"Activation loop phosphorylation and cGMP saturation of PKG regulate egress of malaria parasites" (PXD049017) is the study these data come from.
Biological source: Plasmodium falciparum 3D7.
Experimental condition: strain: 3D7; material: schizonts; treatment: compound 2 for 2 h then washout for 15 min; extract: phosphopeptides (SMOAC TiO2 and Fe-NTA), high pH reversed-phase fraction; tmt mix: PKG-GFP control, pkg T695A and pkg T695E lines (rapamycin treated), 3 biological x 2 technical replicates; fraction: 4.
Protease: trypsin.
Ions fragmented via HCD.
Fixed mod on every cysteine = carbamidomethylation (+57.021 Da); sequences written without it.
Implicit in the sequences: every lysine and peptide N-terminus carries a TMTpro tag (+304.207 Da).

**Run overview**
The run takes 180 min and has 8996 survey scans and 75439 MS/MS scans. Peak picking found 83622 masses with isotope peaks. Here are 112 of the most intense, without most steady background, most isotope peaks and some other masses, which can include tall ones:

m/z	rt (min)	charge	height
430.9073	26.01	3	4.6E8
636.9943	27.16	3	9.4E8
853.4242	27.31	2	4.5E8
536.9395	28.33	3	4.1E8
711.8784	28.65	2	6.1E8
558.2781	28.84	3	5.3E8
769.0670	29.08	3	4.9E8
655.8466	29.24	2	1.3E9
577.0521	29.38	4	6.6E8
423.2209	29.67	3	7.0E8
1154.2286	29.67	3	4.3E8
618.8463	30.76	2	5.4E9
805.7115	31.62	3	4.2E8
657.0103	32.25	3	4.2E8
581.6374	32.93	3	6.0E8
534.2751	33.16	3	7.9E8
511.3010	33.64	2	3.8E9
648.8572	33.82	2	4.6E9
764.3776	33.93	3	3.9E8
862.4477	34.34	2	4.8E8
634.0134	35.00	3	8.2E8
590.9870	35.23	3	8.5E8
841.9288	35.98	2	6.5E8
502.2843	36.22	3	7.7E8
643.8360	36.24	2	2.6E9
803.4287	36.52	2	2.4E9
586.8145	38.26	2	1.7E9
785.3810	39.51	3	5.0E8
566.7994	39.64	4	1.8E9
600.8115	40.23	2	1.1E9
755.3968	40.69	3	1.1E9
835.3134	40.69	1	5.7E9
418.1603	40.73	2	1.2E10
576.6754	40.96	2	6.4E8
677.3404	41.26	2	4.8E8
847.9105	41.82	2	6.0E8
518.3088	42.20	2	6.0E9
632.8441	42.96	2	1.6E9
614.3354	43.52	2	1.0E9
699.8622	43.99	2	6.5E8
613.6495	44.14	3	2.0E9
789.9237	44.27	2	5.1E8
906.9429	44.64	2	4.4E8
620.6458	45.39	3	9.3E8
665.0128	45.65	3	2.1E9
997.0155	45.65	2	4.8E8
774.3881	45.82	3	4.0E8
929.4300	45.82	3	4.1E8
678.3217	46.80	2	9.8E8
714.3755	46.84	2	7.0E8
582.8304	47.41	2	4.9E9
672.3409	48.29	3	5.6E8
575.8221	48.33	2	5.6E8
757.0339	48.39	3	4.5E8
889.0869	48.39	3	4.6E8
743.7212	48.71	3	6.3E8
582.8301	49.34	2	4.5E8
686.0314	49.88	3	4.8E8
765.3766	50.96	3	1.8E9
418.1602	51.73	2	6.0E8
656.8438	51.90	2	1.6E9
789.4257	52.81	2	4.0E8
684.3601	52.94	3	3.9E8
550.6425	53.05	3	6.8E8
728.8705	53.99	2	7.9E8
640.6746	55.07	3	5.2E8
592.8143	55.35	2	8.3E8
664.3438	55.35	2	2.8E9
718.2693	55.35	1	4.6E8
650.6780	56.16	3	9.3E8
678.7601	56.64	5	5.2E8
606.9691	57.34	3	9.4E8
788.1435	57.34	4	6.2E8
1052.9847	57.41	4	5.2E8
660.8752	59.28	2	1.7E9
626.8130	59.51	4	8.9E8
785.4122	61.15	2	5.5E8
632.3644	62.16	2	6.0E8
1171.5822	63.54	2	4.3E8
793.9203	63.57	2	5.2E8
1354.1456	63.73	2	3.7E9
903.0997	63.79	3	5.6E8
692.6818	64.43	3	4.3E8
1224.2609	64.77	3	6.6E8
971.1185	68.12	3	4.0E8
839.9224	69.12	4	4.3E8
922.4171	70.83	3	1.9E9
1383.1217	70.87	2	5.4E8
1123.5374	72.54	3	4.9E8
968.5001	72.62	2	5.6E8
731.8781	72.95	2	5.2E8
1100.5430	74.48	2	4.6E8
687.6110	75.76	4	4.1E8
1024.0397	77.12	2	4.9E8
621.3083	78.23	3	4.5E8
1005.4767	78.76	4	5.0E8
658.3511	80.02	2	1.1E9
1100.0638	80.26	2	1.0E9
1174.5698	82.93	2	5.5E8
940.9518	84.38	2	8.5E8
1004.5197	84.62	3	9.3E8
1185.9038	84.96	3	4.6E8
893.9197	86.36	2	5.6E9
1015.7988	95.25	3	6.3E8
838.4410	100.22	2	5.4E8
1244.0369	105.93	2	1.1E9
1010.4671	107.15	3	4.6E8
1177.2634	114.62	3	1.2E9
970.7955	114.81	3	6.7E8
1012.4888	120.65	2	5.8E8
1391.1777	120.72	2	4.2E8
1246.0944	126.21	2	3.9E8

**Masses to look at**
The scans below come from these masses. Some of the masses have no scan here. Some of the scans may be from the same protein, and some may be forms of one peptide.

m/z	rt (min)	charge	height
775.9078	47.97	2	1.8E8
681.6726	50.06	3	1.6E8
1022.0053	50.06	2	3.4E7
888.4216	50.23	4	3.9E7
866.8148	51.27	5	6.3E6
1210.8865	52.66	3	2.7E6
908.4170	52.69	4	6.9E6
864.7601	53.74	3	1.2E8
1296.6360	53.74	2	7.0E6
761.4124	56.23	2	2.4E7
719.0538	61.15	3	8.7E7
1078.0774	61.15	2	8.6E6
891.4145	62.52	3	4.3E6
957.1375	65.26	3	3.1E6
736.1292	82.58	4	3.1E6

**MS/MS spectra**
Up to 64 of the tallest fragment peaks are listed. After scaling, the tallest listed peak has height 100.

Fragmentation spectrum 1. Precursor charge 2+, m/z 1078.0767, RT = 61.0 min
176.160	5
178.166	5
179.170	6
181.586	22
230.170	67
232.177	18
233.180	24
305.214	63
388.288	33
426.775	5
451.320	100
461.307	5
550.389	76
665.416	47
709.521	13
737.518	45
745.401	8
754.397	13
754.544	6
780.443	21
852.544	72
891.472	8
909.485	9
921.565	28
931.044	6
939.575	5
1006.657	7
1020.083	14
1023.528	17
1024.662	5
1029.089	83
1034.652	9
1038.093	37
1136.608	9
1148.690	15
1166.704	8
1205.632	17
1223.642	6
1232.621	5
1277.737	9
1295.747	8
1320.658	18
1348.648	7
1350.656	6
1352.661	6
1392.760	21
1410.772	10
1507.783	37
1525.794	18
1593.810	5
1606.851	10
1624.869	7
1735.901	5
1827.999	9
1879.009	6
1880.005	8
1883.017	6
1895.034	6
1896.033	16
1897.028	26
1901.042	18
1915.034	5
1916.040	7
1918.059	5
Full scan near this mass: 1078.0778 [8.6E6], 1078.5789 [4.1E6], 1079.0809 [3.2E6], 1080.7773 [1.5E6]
Sequence: KDS[+79.9663]LNEDDVK
Confidence: very high, 99%
Also possible: -
Peak annotations:
- 305.214: tag ion
- 451.320: y1+
- 550.389: y2+
- 665.416: y3+
- 709.521: a1+
- 737.518: b1+
- 754.397: b8-H3PO4++
- 780.443: y4+
- 852.544: b2+
- 891.472: y5-H2O+
- 909.485: y5+
- 921.565: b3-H3PO4+
- 1023.528: y6+
- 1029.089: p-H3PO4++
- 1034.652: b4-H3PO4+
- 1136.608: y7+
- 1148.690: b5-H3PO4+
- 1205.632: y8-H3PO4+
- 1277.737: b6-H3PO4+
- 1320.658: y9-H3PO4+
- 1392.760: b7-H3PO4+
- 1507.783: b8-H3PO4+
- 1606.851: b9-H3PO4+

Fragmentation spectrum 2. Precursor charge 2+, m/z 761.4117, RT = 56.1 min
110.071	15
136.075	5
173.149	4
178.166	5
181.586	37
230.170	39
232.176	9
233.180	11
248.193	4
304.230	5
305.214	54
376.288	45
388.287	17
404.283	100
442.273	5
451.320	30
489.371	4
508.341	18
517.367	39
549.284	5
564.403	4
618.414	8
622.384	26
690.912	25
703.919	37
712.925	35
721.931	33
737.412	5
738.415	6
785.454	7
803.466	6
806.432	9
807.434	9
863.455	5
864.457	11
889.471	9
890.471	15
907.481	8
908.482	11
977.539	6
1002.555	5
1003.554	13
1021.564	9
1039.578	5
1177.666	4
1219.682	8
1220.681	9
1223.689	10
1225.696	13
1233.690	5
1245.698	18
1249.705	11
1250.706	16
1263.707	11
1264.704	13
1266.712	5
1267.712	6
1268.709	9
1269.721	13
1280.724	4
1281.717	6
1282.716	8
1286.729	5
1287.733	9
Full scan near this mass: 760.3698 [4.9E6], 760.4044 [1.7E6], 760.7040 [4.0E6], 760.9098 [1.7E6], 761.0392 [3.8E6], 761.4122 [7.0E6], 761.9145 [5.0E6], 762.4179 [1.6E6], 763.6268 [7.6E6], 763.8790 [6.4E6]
Sequence: VITS[+79.9663]DNGK
Confidence: very high, 99%
Also possible: -
Peak annotations:
- 305.214: tag ion
- 376.288: a1+
- 404.283: b1+
- 451.320: y1+
- 489.371: a2+
- 508.341: y2+
- 517.367: b2+
- 618.414: b3+
- 622.384: y3+
- 737.412: y4+
- 806.432: y5-H3PO4+
- 807.434: y5-H3PO4+ isotope
- 907.481: y6-H3PO4+

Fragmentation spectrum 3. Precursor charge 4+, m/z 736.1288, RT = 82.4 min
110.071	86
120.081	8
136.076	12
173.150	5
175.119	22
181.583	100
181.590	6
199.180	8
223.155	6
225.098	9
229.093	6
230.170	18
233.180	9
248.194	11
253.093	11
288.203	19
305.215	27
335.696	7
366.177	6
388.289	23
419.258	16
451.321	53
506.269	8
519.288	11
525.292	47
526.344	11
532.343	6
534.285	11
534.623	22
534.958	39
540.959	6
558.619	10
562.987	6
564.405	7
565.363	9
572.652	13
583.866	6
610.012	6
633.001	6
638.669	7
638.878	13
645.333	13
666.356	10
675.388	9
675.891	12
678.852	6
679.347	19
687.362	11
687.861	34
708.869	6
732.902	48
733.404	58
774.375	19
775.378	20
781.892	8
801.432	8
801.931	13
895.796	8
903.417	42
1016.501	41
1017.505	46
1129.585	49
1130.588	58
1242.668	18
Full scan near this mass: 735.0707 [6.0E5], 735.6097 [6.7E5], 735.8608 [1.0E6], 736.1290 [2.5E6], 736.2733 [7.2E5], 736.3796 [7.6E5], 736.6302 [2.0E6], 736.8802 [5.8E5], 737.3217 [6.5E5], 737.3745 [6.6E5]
Sequence: NLSKNS[+79.9663]DDHLLIEENNELR
Confidence: moderate, 75%
Also possible: NLS[+79.9663]KNSDDHLLIEENNELR - very low, 20%
The site of the modification is ambiguous.
Peak annotations, taking the likeliest candidate:
- 110.071: imm(H)
- 175.119: y1+
- 288.203: y2+
- 305.215: tag ion
- 366.177: internal DHL
- 419.258: b1+
- 526.344: b4++
- 532.343: b2+
- 645.333: y5+
- 675.388: b7-H3PO4++
- 675.891: b7-H3PO4++ isotope
- 732.902: b8-H3PO4++
- 733.404: b8-H3PO4++ isotope
- 774.375: y6+
- 781.892: b8++
- 801.432: b9-H3PO4++
- 801.931: b9-H3PO4++ isotope
- 903.417: y7+
- 1016.501: y8+
- 1017.505: y8+ isotope
- 1129.585: y9+
- 1130.588: y9+ isotope
- 1242.668: y10+

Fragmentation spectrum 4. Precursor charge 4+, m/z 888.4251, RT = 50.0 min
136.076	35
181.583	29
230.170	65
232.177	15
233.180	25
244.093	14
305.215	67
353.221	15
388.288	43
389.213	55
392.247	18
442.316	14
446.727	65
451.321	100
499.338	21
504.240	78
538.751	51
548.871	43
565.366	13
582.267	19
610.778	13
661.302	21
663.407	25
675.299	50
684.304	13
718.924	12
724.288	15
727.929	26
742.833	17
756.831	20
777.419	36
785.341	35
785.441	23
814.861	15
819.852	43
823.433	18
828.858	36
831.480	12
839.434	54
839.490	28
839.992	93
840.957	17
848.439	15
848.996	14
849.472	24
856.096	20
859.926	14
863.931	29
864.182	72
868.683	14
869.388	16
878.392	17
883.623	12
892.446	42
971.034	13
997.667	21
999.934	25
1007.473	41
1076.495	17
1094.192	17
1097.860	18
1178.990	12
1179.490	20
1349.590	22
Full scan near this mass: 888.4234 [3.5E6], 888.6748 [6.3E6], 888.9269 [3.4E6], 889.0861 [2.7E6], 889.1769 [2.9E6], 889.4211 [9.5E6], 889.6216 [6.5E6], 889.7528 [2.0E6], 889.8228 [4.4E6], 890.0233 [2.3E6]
Sequence: SRNDDDS[+79.9663]SGEYGSVQDENDVNKK
Confidence: high, 90%
Also possible: SRNDDDSS[+79.9663]GEYGSVQDENDVNKK - very low, 10%
The site of the modification is ambiguous.
Peak annotations, taking the likeliest candidate:
- 136.076: imm(Y)
- 244.093: internal QD
- 305.215: tag ion
- 389.213: b4++
- 392.247: b1+
- 442.316: y2++
- 446.727: b5++
- 451.321: y1+
- 499.338: y3++
- 504.240: b6++
- 538.751: b7-H3PO4++
- 548.871: y4++
- 582.267: b8-H3PO4++
- 610.778: b9-H3PO4++
- 663.407: y6++
- 675.299: b10-H3PO4++
- 718.924: y7-H2O++
- 724.288: b10++
- 727.929: y7++
- 756.831: b11-H3PO4++
- 777.419: b4+
- 785.341: b12-H3PO4++
- 785.441: y8++
- 828.858: b13-H3PO4++
- 840.957: y9-NH3++
- 849.472: y9++
- 863.931: p-H3PO4++++
- 864.182: p-H3PO4++++ isotope
- 878.392: b14-H3PO4++
- 883.623: y2+
- 892.446: b5+
- 971.034: y12++
- 997.667: y3+
- 999.934: b16-H3PO4++
- 1007.473: b6+
- 1076.495: b7-H3PO4+
- 1178.990: b19-H3PO4++
- 1179.490: b19-H3PO4++ isotope
- 1349.590: b10-H3PO4+

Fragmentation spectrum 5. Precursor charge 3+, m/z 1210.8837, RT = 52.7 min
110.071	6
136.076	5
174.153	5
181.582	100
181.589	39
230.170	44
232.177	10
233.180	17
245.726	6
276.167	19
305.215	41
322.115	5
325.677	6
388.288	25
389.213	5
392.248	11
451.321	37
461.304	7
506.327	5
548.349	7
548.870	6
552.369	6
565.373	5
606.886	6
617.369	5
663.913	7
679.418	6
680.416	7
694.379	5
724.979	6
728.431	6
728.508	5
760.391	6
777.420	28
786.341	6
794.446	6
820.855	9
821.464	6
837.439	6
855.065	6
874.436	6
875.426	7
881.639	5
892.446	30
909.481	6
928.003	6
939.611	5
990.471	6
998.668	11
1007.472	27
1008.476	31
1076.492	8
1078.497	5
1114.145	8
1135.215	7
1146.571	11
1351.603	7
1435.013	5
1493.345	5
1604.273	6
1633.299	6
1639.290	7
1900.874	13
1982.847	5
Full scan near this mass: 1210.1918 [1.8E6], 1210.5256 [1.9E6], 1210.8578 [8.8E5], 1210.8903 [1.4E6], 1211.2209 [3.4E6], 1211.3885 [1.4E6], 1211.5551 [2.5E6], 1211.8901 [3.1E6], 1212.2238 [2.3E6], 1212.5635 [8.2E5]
Sequence: SRNDDDS[+79.9663]S[+79.9663]GEYGSVQDENDVNKK
Confidence: very low, 30%
Also possible: SRNDDDS[+79.9663]SGEYGS[+79.9663]VQDENDVNKK - very low, 15%; SRNDDDS[+79.9663]SGEY[+79.9663]GSVQDENDVNKK - very low, 15%; SRNDDDSS[+79.9663]GEY[+79.9663]GSVQDENDVNKK - very low, 10%; anything else - very low, 30%
The site of the modification is ambiguous.
Peak annotations, taking the likeliest candidate:
- 136.076: imm(Y)
- 305.215: tag ion
- 389.213: b4++
- 392.248: b1+
- 451.321: y1+
- 548.349: b2+
- 548.870: y4++
- 760.391: b4-NH3+
- 777.420: b4+
- 874.436: b5-H2O+
- 875.426: b5-NH3+
- 892.446: b5+
- 1007.472: b6+
- 1008.476: b6+ isotope
- 1076.492: b7-H3PO4+

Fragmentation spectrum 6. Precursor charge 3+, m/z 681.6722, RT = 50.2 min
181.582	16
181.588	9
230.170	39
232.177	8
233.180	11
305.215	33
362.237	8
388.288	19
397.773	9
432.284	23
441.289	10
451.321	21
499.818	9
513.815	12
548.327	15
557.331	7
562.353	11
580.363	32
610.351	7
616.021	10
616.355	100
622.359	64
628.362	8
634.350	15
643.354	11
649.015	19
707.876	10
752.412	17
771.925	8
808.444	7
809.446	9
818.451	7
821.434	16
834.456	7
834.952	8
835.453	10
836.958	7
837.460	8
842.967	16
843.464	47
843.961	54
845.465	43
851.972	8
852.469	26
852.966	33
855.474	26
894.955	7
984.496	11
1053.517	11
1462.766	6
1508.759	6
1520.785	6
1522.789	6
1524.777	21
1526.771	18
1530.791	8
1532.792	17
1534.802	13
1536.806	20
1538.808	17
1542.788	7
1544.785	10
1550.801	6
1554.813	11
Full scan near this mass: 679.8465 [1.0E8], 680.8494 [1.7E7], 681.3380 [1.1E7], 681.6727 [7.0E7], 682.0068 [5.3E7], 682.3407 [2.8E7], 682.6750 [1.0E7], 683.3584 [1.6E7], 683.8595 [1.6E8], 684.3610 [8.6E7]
Sequence: GKS[+79.9663]YS[+79.9663]GDEK
Confidence: very high, 99%
Also possible: -
Peak annotations:
- 305.215: tag ion
- 362.237: b1+
- 397.773: b2++
- 432.284: b3-H3PO4++
- 451.321: y1+
- 513.815: b4-H3PO4++
- 562.353: y2-H2O+
- 580.363: y2+
- 649.015: p-H3PO4+++
- 752.412: y4+
- 821.434: y5-H3PO4+
- 984.496: y6-H3PO4+

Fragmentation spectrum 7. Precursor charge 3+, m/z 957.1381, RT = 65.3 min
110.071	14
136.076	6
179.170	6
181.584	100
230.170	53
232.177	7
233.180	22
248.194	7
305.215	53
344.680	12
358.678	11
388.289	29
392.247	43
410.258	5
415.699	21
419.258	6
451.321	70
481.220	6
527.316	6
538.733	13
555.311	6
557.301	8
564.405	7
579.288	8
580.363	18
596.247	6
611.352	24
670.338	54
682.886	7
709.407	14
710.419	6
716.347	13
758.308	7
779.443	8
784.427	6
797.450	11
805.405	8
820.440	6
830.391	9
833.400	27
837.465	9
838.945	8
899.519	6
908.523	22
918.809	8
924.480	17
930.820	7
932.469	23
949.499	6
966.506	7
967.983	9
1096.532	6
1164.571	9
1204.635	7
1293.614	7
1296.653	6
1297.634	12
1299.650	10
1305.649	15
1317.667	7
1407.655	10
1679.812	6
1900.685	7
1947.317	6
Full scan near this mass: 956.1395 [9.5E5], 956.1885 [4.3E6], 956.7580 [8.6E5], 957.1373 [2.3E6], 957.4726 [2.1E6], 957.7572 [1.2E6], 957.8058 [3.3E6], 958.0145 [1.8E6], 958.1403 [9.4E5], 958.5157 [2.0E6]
Sequence: SYDYVKNES[+79.9663]EEQEEK
Confidence: very high, 99%
Also possible: -
Peak annotations:
- 136.076: imm(Y)
- 305.215: tag ion
- 392.247: b1+
- 451.321: y1+
- 527.316: a2+
- 555.311: b2+
- 580.363: y2+
- 670.338: b3+
- 682.886: b6++
- 709.407: y3+
- 805.405: a4+
- 820.440: y4-NH3+
- 833.400: b4+
- 837.465: y4+
- 838.945: b9-H3PO4++
- 924.480: p-H3PO4+++
- 932.469: b5+
- 966.506: y5+
- 967.983: b11-H3PO4++
- 1096.532: b13-H3PO4++
- 1164.571: y7-H3PO4+
- 1293.614: y8-H3PO4+
- 1407.655: y9-H3PO4+

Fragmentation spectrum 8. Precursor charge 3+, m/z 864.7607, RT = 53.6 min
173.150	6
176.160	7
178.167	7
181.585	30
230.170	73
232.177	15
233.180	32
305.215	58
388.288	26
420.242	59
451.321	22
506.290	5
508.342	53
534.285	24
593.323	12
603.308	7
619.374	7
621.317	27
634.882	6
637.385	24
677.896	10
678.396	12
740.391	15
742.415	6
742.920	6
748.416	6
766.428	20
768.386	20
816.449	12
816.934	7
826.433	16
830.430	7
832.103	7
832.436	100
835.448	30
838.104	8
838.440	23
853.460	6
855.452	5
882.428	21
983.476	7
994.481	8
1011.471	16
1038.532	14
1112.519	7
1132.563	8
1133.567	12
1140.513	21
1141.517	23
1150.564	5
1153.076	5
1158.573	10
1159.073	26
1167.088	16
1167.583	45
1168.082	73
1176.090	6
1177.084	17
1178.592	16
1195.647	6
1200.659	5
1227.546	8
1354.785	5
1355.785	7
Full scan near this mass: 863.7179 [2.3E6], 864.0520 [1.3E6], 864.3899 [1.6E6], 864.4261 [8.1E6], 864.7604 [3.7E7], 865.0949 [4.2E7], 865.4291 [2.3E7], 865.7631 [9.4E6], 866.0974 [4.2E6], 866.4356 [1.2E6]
Sequence: DNSFNEESKS[+79.9663]EEGK
Confidence: high, 90%
Also possible: DNSFNEES[+79.9663]KSEEGK - very low, 5%
The site of the modification is ambiguous.
Peak annotations, taking the likeliest candidate:
- 305.215: tag ion
- 420.242: b1+
- 451.321: y1+
- 506.290: a2+
- 508.342: y2+
- 534.285: b2+
- 593.323: a3+
- 603.308: b3-H2O+
- 619.374: y3-H2O+
- 621.317: b3+
- 637.385: y3+
- 677.896: y7-H3PO4++
- 678.396: y7-H3PO4++ isotope
- 740.391: a4+
- 742.415: y8-H3PO4++
- 742.920: y8-H3PO4++ isotope
- 748.416: y4-H2O+
- 766.428: y4+
- 768.386: b4+
- 830.430: b9++
- 832.103: p-H3PO4+++
- 835.448: y5-H3PO4+
- 882.428: b5+
- 983.476: a6+
- 1011.471: b6+
- 1112.519: a7+
- 1140.513: b7+
- 1141.517: b7+ isotope
- 1227.546: b8+
- 1354.785: y7-H3PO4+
- 1355.785: y7-H3PO4+ isotope

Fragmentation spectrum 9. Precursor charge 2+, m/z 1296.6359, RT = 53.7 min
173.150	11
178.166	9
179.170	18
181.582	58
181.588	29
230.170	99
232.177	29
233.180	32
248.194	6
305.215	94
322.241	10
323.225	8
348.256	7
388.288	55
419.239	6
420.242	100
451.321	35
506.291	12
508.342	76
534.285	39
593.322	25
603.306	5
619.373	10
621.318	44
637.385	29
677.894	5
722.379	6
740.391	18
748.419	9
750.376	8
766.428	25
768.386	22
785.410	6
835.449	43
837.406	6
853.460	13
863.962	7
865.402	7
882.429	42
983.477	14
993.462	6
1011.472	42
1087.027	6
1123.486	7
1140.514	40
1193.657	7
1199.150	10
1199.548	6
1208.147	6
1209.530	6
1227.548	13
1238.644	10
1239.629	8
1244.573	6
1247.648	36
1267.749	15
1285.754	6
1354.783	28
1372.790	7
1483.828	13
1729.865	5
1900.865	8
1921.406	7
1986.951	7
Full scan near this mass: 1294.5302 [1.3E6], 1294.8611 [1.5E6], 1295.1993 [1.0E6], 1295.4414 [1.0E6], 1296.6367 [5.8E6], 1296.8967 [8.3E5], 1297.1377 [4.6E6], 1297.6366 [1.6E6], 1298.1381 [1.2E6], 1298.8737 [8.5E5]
Same neutral mass as scan 8, at another charge and at about the same time. Recurring here: scan 8's b5+, b6+, b7+, b8+, y1+, y2+, y3+ and y4+.
Sequence: DNSFNEESKS[+79.9663]EEGK
Confidence: low, 60%
Also possible: DNSFNEES[+79.9663]KSEEGK - very low, 35%
The site of the modification is ambiguous.
Peak annotations, taking the likeliest candidate:
- 305.215: tag ion
- 420.242: b1+
- 451.321: y1+
- 506.291: a2+
- 508.342: y2+
- 534.285: b2+
- 593.322: a3+
- 603.306: b3-H2O+
- 619.373: y3-H2O+
- 621.318: b3+
- 637.385: y3+
- 677.894: y7-H3PO4++
- 740.391: a4+
- 748.419: y4-H2O+
- 750.376: b4-H2O+
- 766.428: y4+
- 768.386: b4+
- 835.449: y5-H3PO4+
- 863.962: y10-H3PO4++
- 865.402: b5-NH3+
- 882.429: b5+
- 983.477: a6+
- 993.462: b6-H2O+
- 1011.472: b6+
- 1087.027: y13++
- 1123.486: b7-NH3+
- 1140.514: b7+
- 1199.548: a8+
- 1209.530: b8-H2O+
- 1227.548: b8+
- 1247.648: p-H3PO4++
- 1267.749: y6-H3PO4+
- 1354.783: y7-H3PO4+
- 1483.828: y8-H3PO4+
- 1986.951: b12-H3PO4+

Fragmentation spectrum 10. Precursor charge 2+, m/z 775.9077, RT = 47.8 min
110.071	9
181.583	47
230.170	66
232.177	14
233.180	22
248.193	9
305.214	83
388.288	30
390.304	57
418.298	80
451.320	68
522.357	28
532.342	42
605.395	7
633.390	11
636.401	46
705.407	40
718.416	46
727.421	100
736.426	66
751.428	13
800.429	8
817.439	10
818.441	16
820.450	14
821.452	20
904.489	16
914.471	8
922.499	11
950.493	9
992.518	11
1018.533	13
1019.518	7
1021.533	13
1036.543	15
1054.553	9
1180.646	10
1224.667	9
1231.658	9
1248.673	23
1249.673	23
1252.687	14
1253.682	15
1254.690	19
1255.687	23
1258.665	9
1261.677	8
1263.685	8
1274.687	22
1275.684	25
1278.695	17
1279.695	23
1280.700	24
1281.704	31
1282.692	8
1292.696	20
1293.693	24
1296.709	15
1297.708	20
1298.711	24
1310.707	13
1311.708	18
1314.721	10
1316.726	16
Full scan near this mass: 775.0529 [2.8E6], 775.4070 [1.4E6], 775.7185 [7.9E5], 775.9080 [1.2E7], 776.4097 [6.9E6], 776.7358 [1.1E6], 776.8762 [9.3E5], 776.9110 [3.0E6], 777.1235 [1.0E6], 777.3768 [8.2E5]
Sequence: INTS[+79.9663]DNAK
Confidence: very high, 99%
Also possible: -
Peak annotations:
- 305.214: tag ion
- 390.304: a1+
- 418.298: b1+
- 451.320: y1+
- 522.357: y2+
- 532.342: b2+
- 605.395: a3+
- 633.390: b3+
- 636.401: y3+
- 751.428: y4+
- 817.439: b5-H3PO4+
- 820.450: y5-H3PO4+

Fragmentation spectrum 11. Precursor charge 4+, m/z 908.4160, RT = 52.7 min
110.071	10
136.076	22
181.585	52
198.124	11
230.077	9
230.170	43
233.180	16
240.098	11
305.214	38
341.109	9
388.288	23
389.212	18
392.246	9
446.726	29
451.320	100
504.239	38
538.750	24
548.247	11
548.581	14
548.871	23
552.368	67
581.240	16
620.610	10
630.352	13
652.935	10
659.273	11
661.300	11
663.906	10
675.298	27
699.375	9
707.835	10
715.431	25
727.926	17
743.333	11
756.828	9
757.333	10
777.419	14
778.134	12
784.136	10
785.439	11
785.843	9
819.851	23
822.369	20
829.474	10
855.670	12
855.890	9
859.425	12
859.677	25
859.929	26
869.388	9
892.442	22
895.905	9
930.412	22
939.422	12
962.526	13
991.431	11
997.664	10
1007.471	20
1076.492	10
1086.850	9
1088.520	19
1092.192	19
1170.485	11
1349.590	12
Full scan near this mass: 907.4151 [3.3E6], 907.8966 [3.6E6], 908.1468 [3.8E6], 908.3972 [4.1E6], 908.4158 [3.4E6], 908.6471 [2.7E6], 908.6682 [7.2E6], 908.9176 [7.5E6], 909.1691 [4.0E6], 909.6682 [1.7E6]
Relative to scan 4, the neutral mass is about 79.96 Da heavier. Shared peaks include that scan's b5++, b6+, b6++, y1+, y3+, y4++, y7++ and y8++.
Sequence: SRNDDDS[+79.9663]SGEYGS[+79.9663]VQDENDVNKK
Confidence: high, 90%
Also possible: -
Peak annotations:
- 136.076: imm(Y)
- 305.214: tag ion
- 389.212: b4++
- 392.246: b1+
- 446.726: b5++
- 451.320: y1+
- 504.239: b6++
- 538.750: b7-H3PO4++
- 548.871: y4++
- 675.298: b10-H3PO4++
- 727.926: y7++
- 756.828: b11-H3PO4++
- 757.333: b11-H3PO4++ isotope
- 777.419: b4+
- 785.439: y8++
- 892.442: b5+
- 997.664: y3+
- 1007.471: b6+
- 1076.492: b7-H3PO4+
- 1349.590: b10-H3PO4+

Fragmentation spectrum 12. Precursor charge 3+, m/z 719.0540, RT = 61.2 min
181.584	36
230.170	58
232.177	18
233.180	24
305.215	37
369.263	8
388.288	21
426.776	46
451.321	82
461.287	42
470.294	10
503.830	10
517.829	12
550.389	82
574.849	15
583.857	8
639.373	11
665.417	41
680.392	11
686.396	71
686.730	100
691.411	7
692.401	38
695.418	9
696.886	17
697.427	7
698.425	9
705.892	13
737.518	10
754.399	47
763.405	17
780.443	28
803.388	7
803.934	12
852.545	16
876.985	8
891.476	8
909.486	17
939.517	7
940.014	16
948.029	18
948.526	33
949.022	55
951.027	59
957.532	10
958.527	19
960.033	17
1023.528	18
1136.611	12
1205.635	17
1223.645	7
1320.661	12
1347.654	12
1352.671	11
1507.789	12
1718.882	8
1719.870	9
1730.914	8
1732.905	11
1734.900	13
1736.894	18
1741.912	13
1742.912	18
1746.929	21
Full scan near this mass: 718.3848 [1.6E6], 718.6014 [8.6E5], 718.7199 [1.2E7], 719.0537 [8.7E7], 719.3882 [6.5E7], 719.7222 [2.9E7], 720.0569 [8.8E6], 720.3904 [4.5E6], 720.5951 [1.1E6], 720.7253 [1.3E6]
The same neutral mass as scan 1, in a different charge state and at about the same time. Recurring here: that scan's b2+, y1+, y2+, y3+, y4+, y5+, y6+ and y7+.
Sequence: KDS[+79.9663]LNEDDVK
Confidence: very high, 99%
Also possible: -
Peak annotations:
- 305.215: tag ion
- 369.263: b1++
- 426.776: b2++
- 451.321: y1+
- 461.287: b3-H3PO4++
- 517.829: b4-H3PO4++
- 550.389: y2+
- 574.849: b5-H3PO4++
- 639.373: b6-H3PO4++
- 665.417: y3+
- 686.396: p-H3PO4+++
- 686.730: p-H3PO4+++ isotope
- 696.886: b7-H3PO4++
- 737.518: b1+
- 754.399: b8-H3PO4++
- 780.443: y4+
- 803.388: b8++
- 803.934: b9-H3PO4++
- 852.545: b2+
- 891.476: y5-H2O+
- 909.486: y5+
- 1023.528: y6+
- 1136.611: y7+
- 1205.635: y8-H3PO4+
- 1320.661: y9-H3PO4+
- 1507.789: b8-H3PO4+

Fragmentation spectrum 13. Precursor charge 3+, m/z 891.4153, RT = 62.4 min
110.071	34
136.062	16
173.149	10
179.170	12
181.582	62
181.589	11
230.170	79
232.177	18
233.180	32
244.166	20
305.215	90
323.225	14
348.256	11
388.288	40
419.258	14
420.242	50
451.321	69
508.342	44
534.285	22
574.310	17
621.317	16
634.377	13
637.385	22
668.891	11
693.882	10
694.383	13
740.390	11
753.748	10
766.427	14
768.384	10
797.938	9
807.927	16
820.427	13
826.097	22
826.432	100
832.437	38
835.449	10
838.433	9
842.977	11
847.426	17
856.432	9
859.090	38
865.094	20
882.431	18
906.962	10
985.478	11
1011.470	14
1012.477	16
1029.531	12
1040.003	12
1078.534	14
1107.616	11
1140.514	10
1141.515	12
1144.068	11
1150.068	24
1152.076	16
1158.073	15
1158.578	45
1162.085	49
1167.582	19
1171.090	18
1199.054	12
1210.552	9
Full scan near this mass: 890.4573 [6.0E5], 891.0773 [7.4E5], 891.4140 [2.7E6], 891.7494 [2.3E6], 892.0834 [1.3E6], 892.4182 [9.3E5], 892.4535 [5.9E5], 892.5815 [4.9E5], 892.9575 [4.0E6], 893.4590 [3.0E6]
Relative to scan 8, the neutral mass is about 79.96 Da heavier. Recurring here: scan 8's b4+, b5+, b6+, b7+, y1+, y2+, y3+ and y4+.
Sequence: DNSFNEES[+79.9663]KS[+79.9663]EEGK
Confidence: very high, 99%
Also possible: -
Peak annotations:
- 305.215: tag ion
- 420.242: b1+
- 451.321: y1+
- 508.342: y2+
- 534.285: b2+
- 621.317: b3+
- 634.377: y6-H3PO4++
- 637.385: y3+
- 740.390: a4+
- 766.427: y4+
- 768.384: b4+
- 835.449: y5-H3PO4+
- 882.431: b5+
- 1011.470: b6+
- 1012.477: b6+ isotope
- 1140.514: b7+
- 1141.515: b7+ isotope

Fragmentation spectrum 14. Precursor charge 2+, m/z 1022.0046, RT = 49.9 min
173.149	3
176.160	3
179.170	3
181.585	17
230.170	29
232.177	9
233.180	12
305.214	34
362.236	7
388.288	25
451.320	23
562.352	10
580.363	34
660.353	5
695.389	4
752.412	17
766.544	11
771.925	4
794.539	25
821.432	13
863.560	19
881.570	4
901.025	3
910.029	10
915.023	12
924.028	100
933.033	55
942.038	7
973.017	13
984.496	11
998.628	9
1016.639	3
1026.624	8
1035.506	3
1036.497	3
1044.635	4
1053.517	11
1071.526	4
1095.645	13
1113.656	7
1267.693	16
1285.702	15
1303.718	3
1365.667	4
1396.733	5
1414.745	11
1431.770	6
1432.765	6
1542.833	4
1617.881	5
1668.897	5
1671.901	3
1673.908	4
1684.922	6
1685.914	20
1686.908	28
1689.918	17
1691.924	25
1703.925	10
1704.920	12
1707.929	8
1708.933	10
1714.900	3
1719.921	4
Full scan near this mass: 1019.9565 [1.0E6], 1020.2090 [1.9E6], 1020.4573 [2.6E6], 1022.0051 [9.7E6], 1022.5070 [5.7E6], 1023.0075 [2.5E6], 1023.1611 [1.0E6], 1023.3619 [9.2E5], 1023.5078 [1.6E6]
Same neutral mass as scan 6, in a different charge state and at about the same time. Shared peaks include that scan's b1+, y1+, y2+ and y4+.
Sequence: GKS[+79.9663]YS[+79.9663]GDEK
Confidence: very high, 98%
Also possible: -
Peak annotations:
- 305.214: tag ion
- 362.236: b1+
- 451.320: y1+
- 562.352: y2-H2O+
- 580.363: y2+
- 695.389: y3+
- 752.412: y4+
- 766.544: a2+
- 794.539: b2+
- 821.432: y5-H3PO4+
- 863.560: b3-H3PO4+
- 973.017: p-H3PO4++
- 984.496: y6-H3PO4+
- 1026.624: b4-H3PO4+
- 1365.667: b7-H3PO4+

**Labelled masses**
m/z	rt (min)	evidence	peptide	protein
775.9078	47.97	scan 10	INTS[+79.9663]DNAK	TEX1
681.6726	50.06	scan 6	GKS[+79.9663]YS[+79.9663]GDEK	TEX1
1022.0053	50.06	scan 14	GKS[+79.9663]YS[+79.9663]GDEK	TEX1
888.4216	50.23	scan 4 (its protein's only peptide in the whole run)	SRNDDDS[+79.9663]SGEYGSVQDENDVNKK (site uncertain)	Conserved oligomeric Golgi complex subunit 4, putative (C6KSZ9) (rests on one peptide)
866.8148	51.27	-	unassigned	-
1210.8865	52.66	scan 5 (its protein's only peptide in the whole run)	SRNDDDS[+79.9663]S[+79.9663]GEYGSVQDENDVNKK (only a guess)	Conserved oligomeric Golgi complex subunit 4, putative (C6KSZ9), if the peptide is right (rests on one peptide)
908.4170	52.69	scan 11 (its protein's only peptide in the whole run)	SRNDDDS[+79.9663]SGEYGS[+79.9663]VQDENDVNKK	Conserved oligomeric Golgi complex subunit 4, putative (C6KSZ9) (rests on one peptide)
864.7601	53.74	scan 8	DNSFNEESKS[+79.9663]EEGK (site uncertain)	TEX1
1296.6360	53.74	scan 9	DNSFNEESKS[+79.9663]EEGK (site uncertain)	TEX1
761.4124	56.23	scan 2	VITS[+79.9663]DNGK	TEX1
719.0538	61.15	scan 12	KDS[+79.9663]LNEDDVK	TEX1
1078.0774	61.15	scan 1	KDS[+79.9663]LNEDDVK	TEX1
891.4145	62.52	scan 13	DNSFNEES[+79.9663]KS[+79.9663]EEGK	TEX1
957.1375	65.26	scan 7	SYDYVKNES[+79.9663]EEQEEK	TEX1
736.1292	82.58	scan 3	NLSKNS[+79.9663]DDHLLIEENNELR (site uncertain)	TEX1

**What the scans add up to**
- Scans 1, 2, 3, 6, 7, 8, 9, 10, 12, 13 and 14: 7 peptides of Trophozoite exported protein 1 (TEX1, Q6LFN2). These scans cover residues 270-286, 294-316, 606-615, 795-808 and 1027-1045 of its 1103 residues.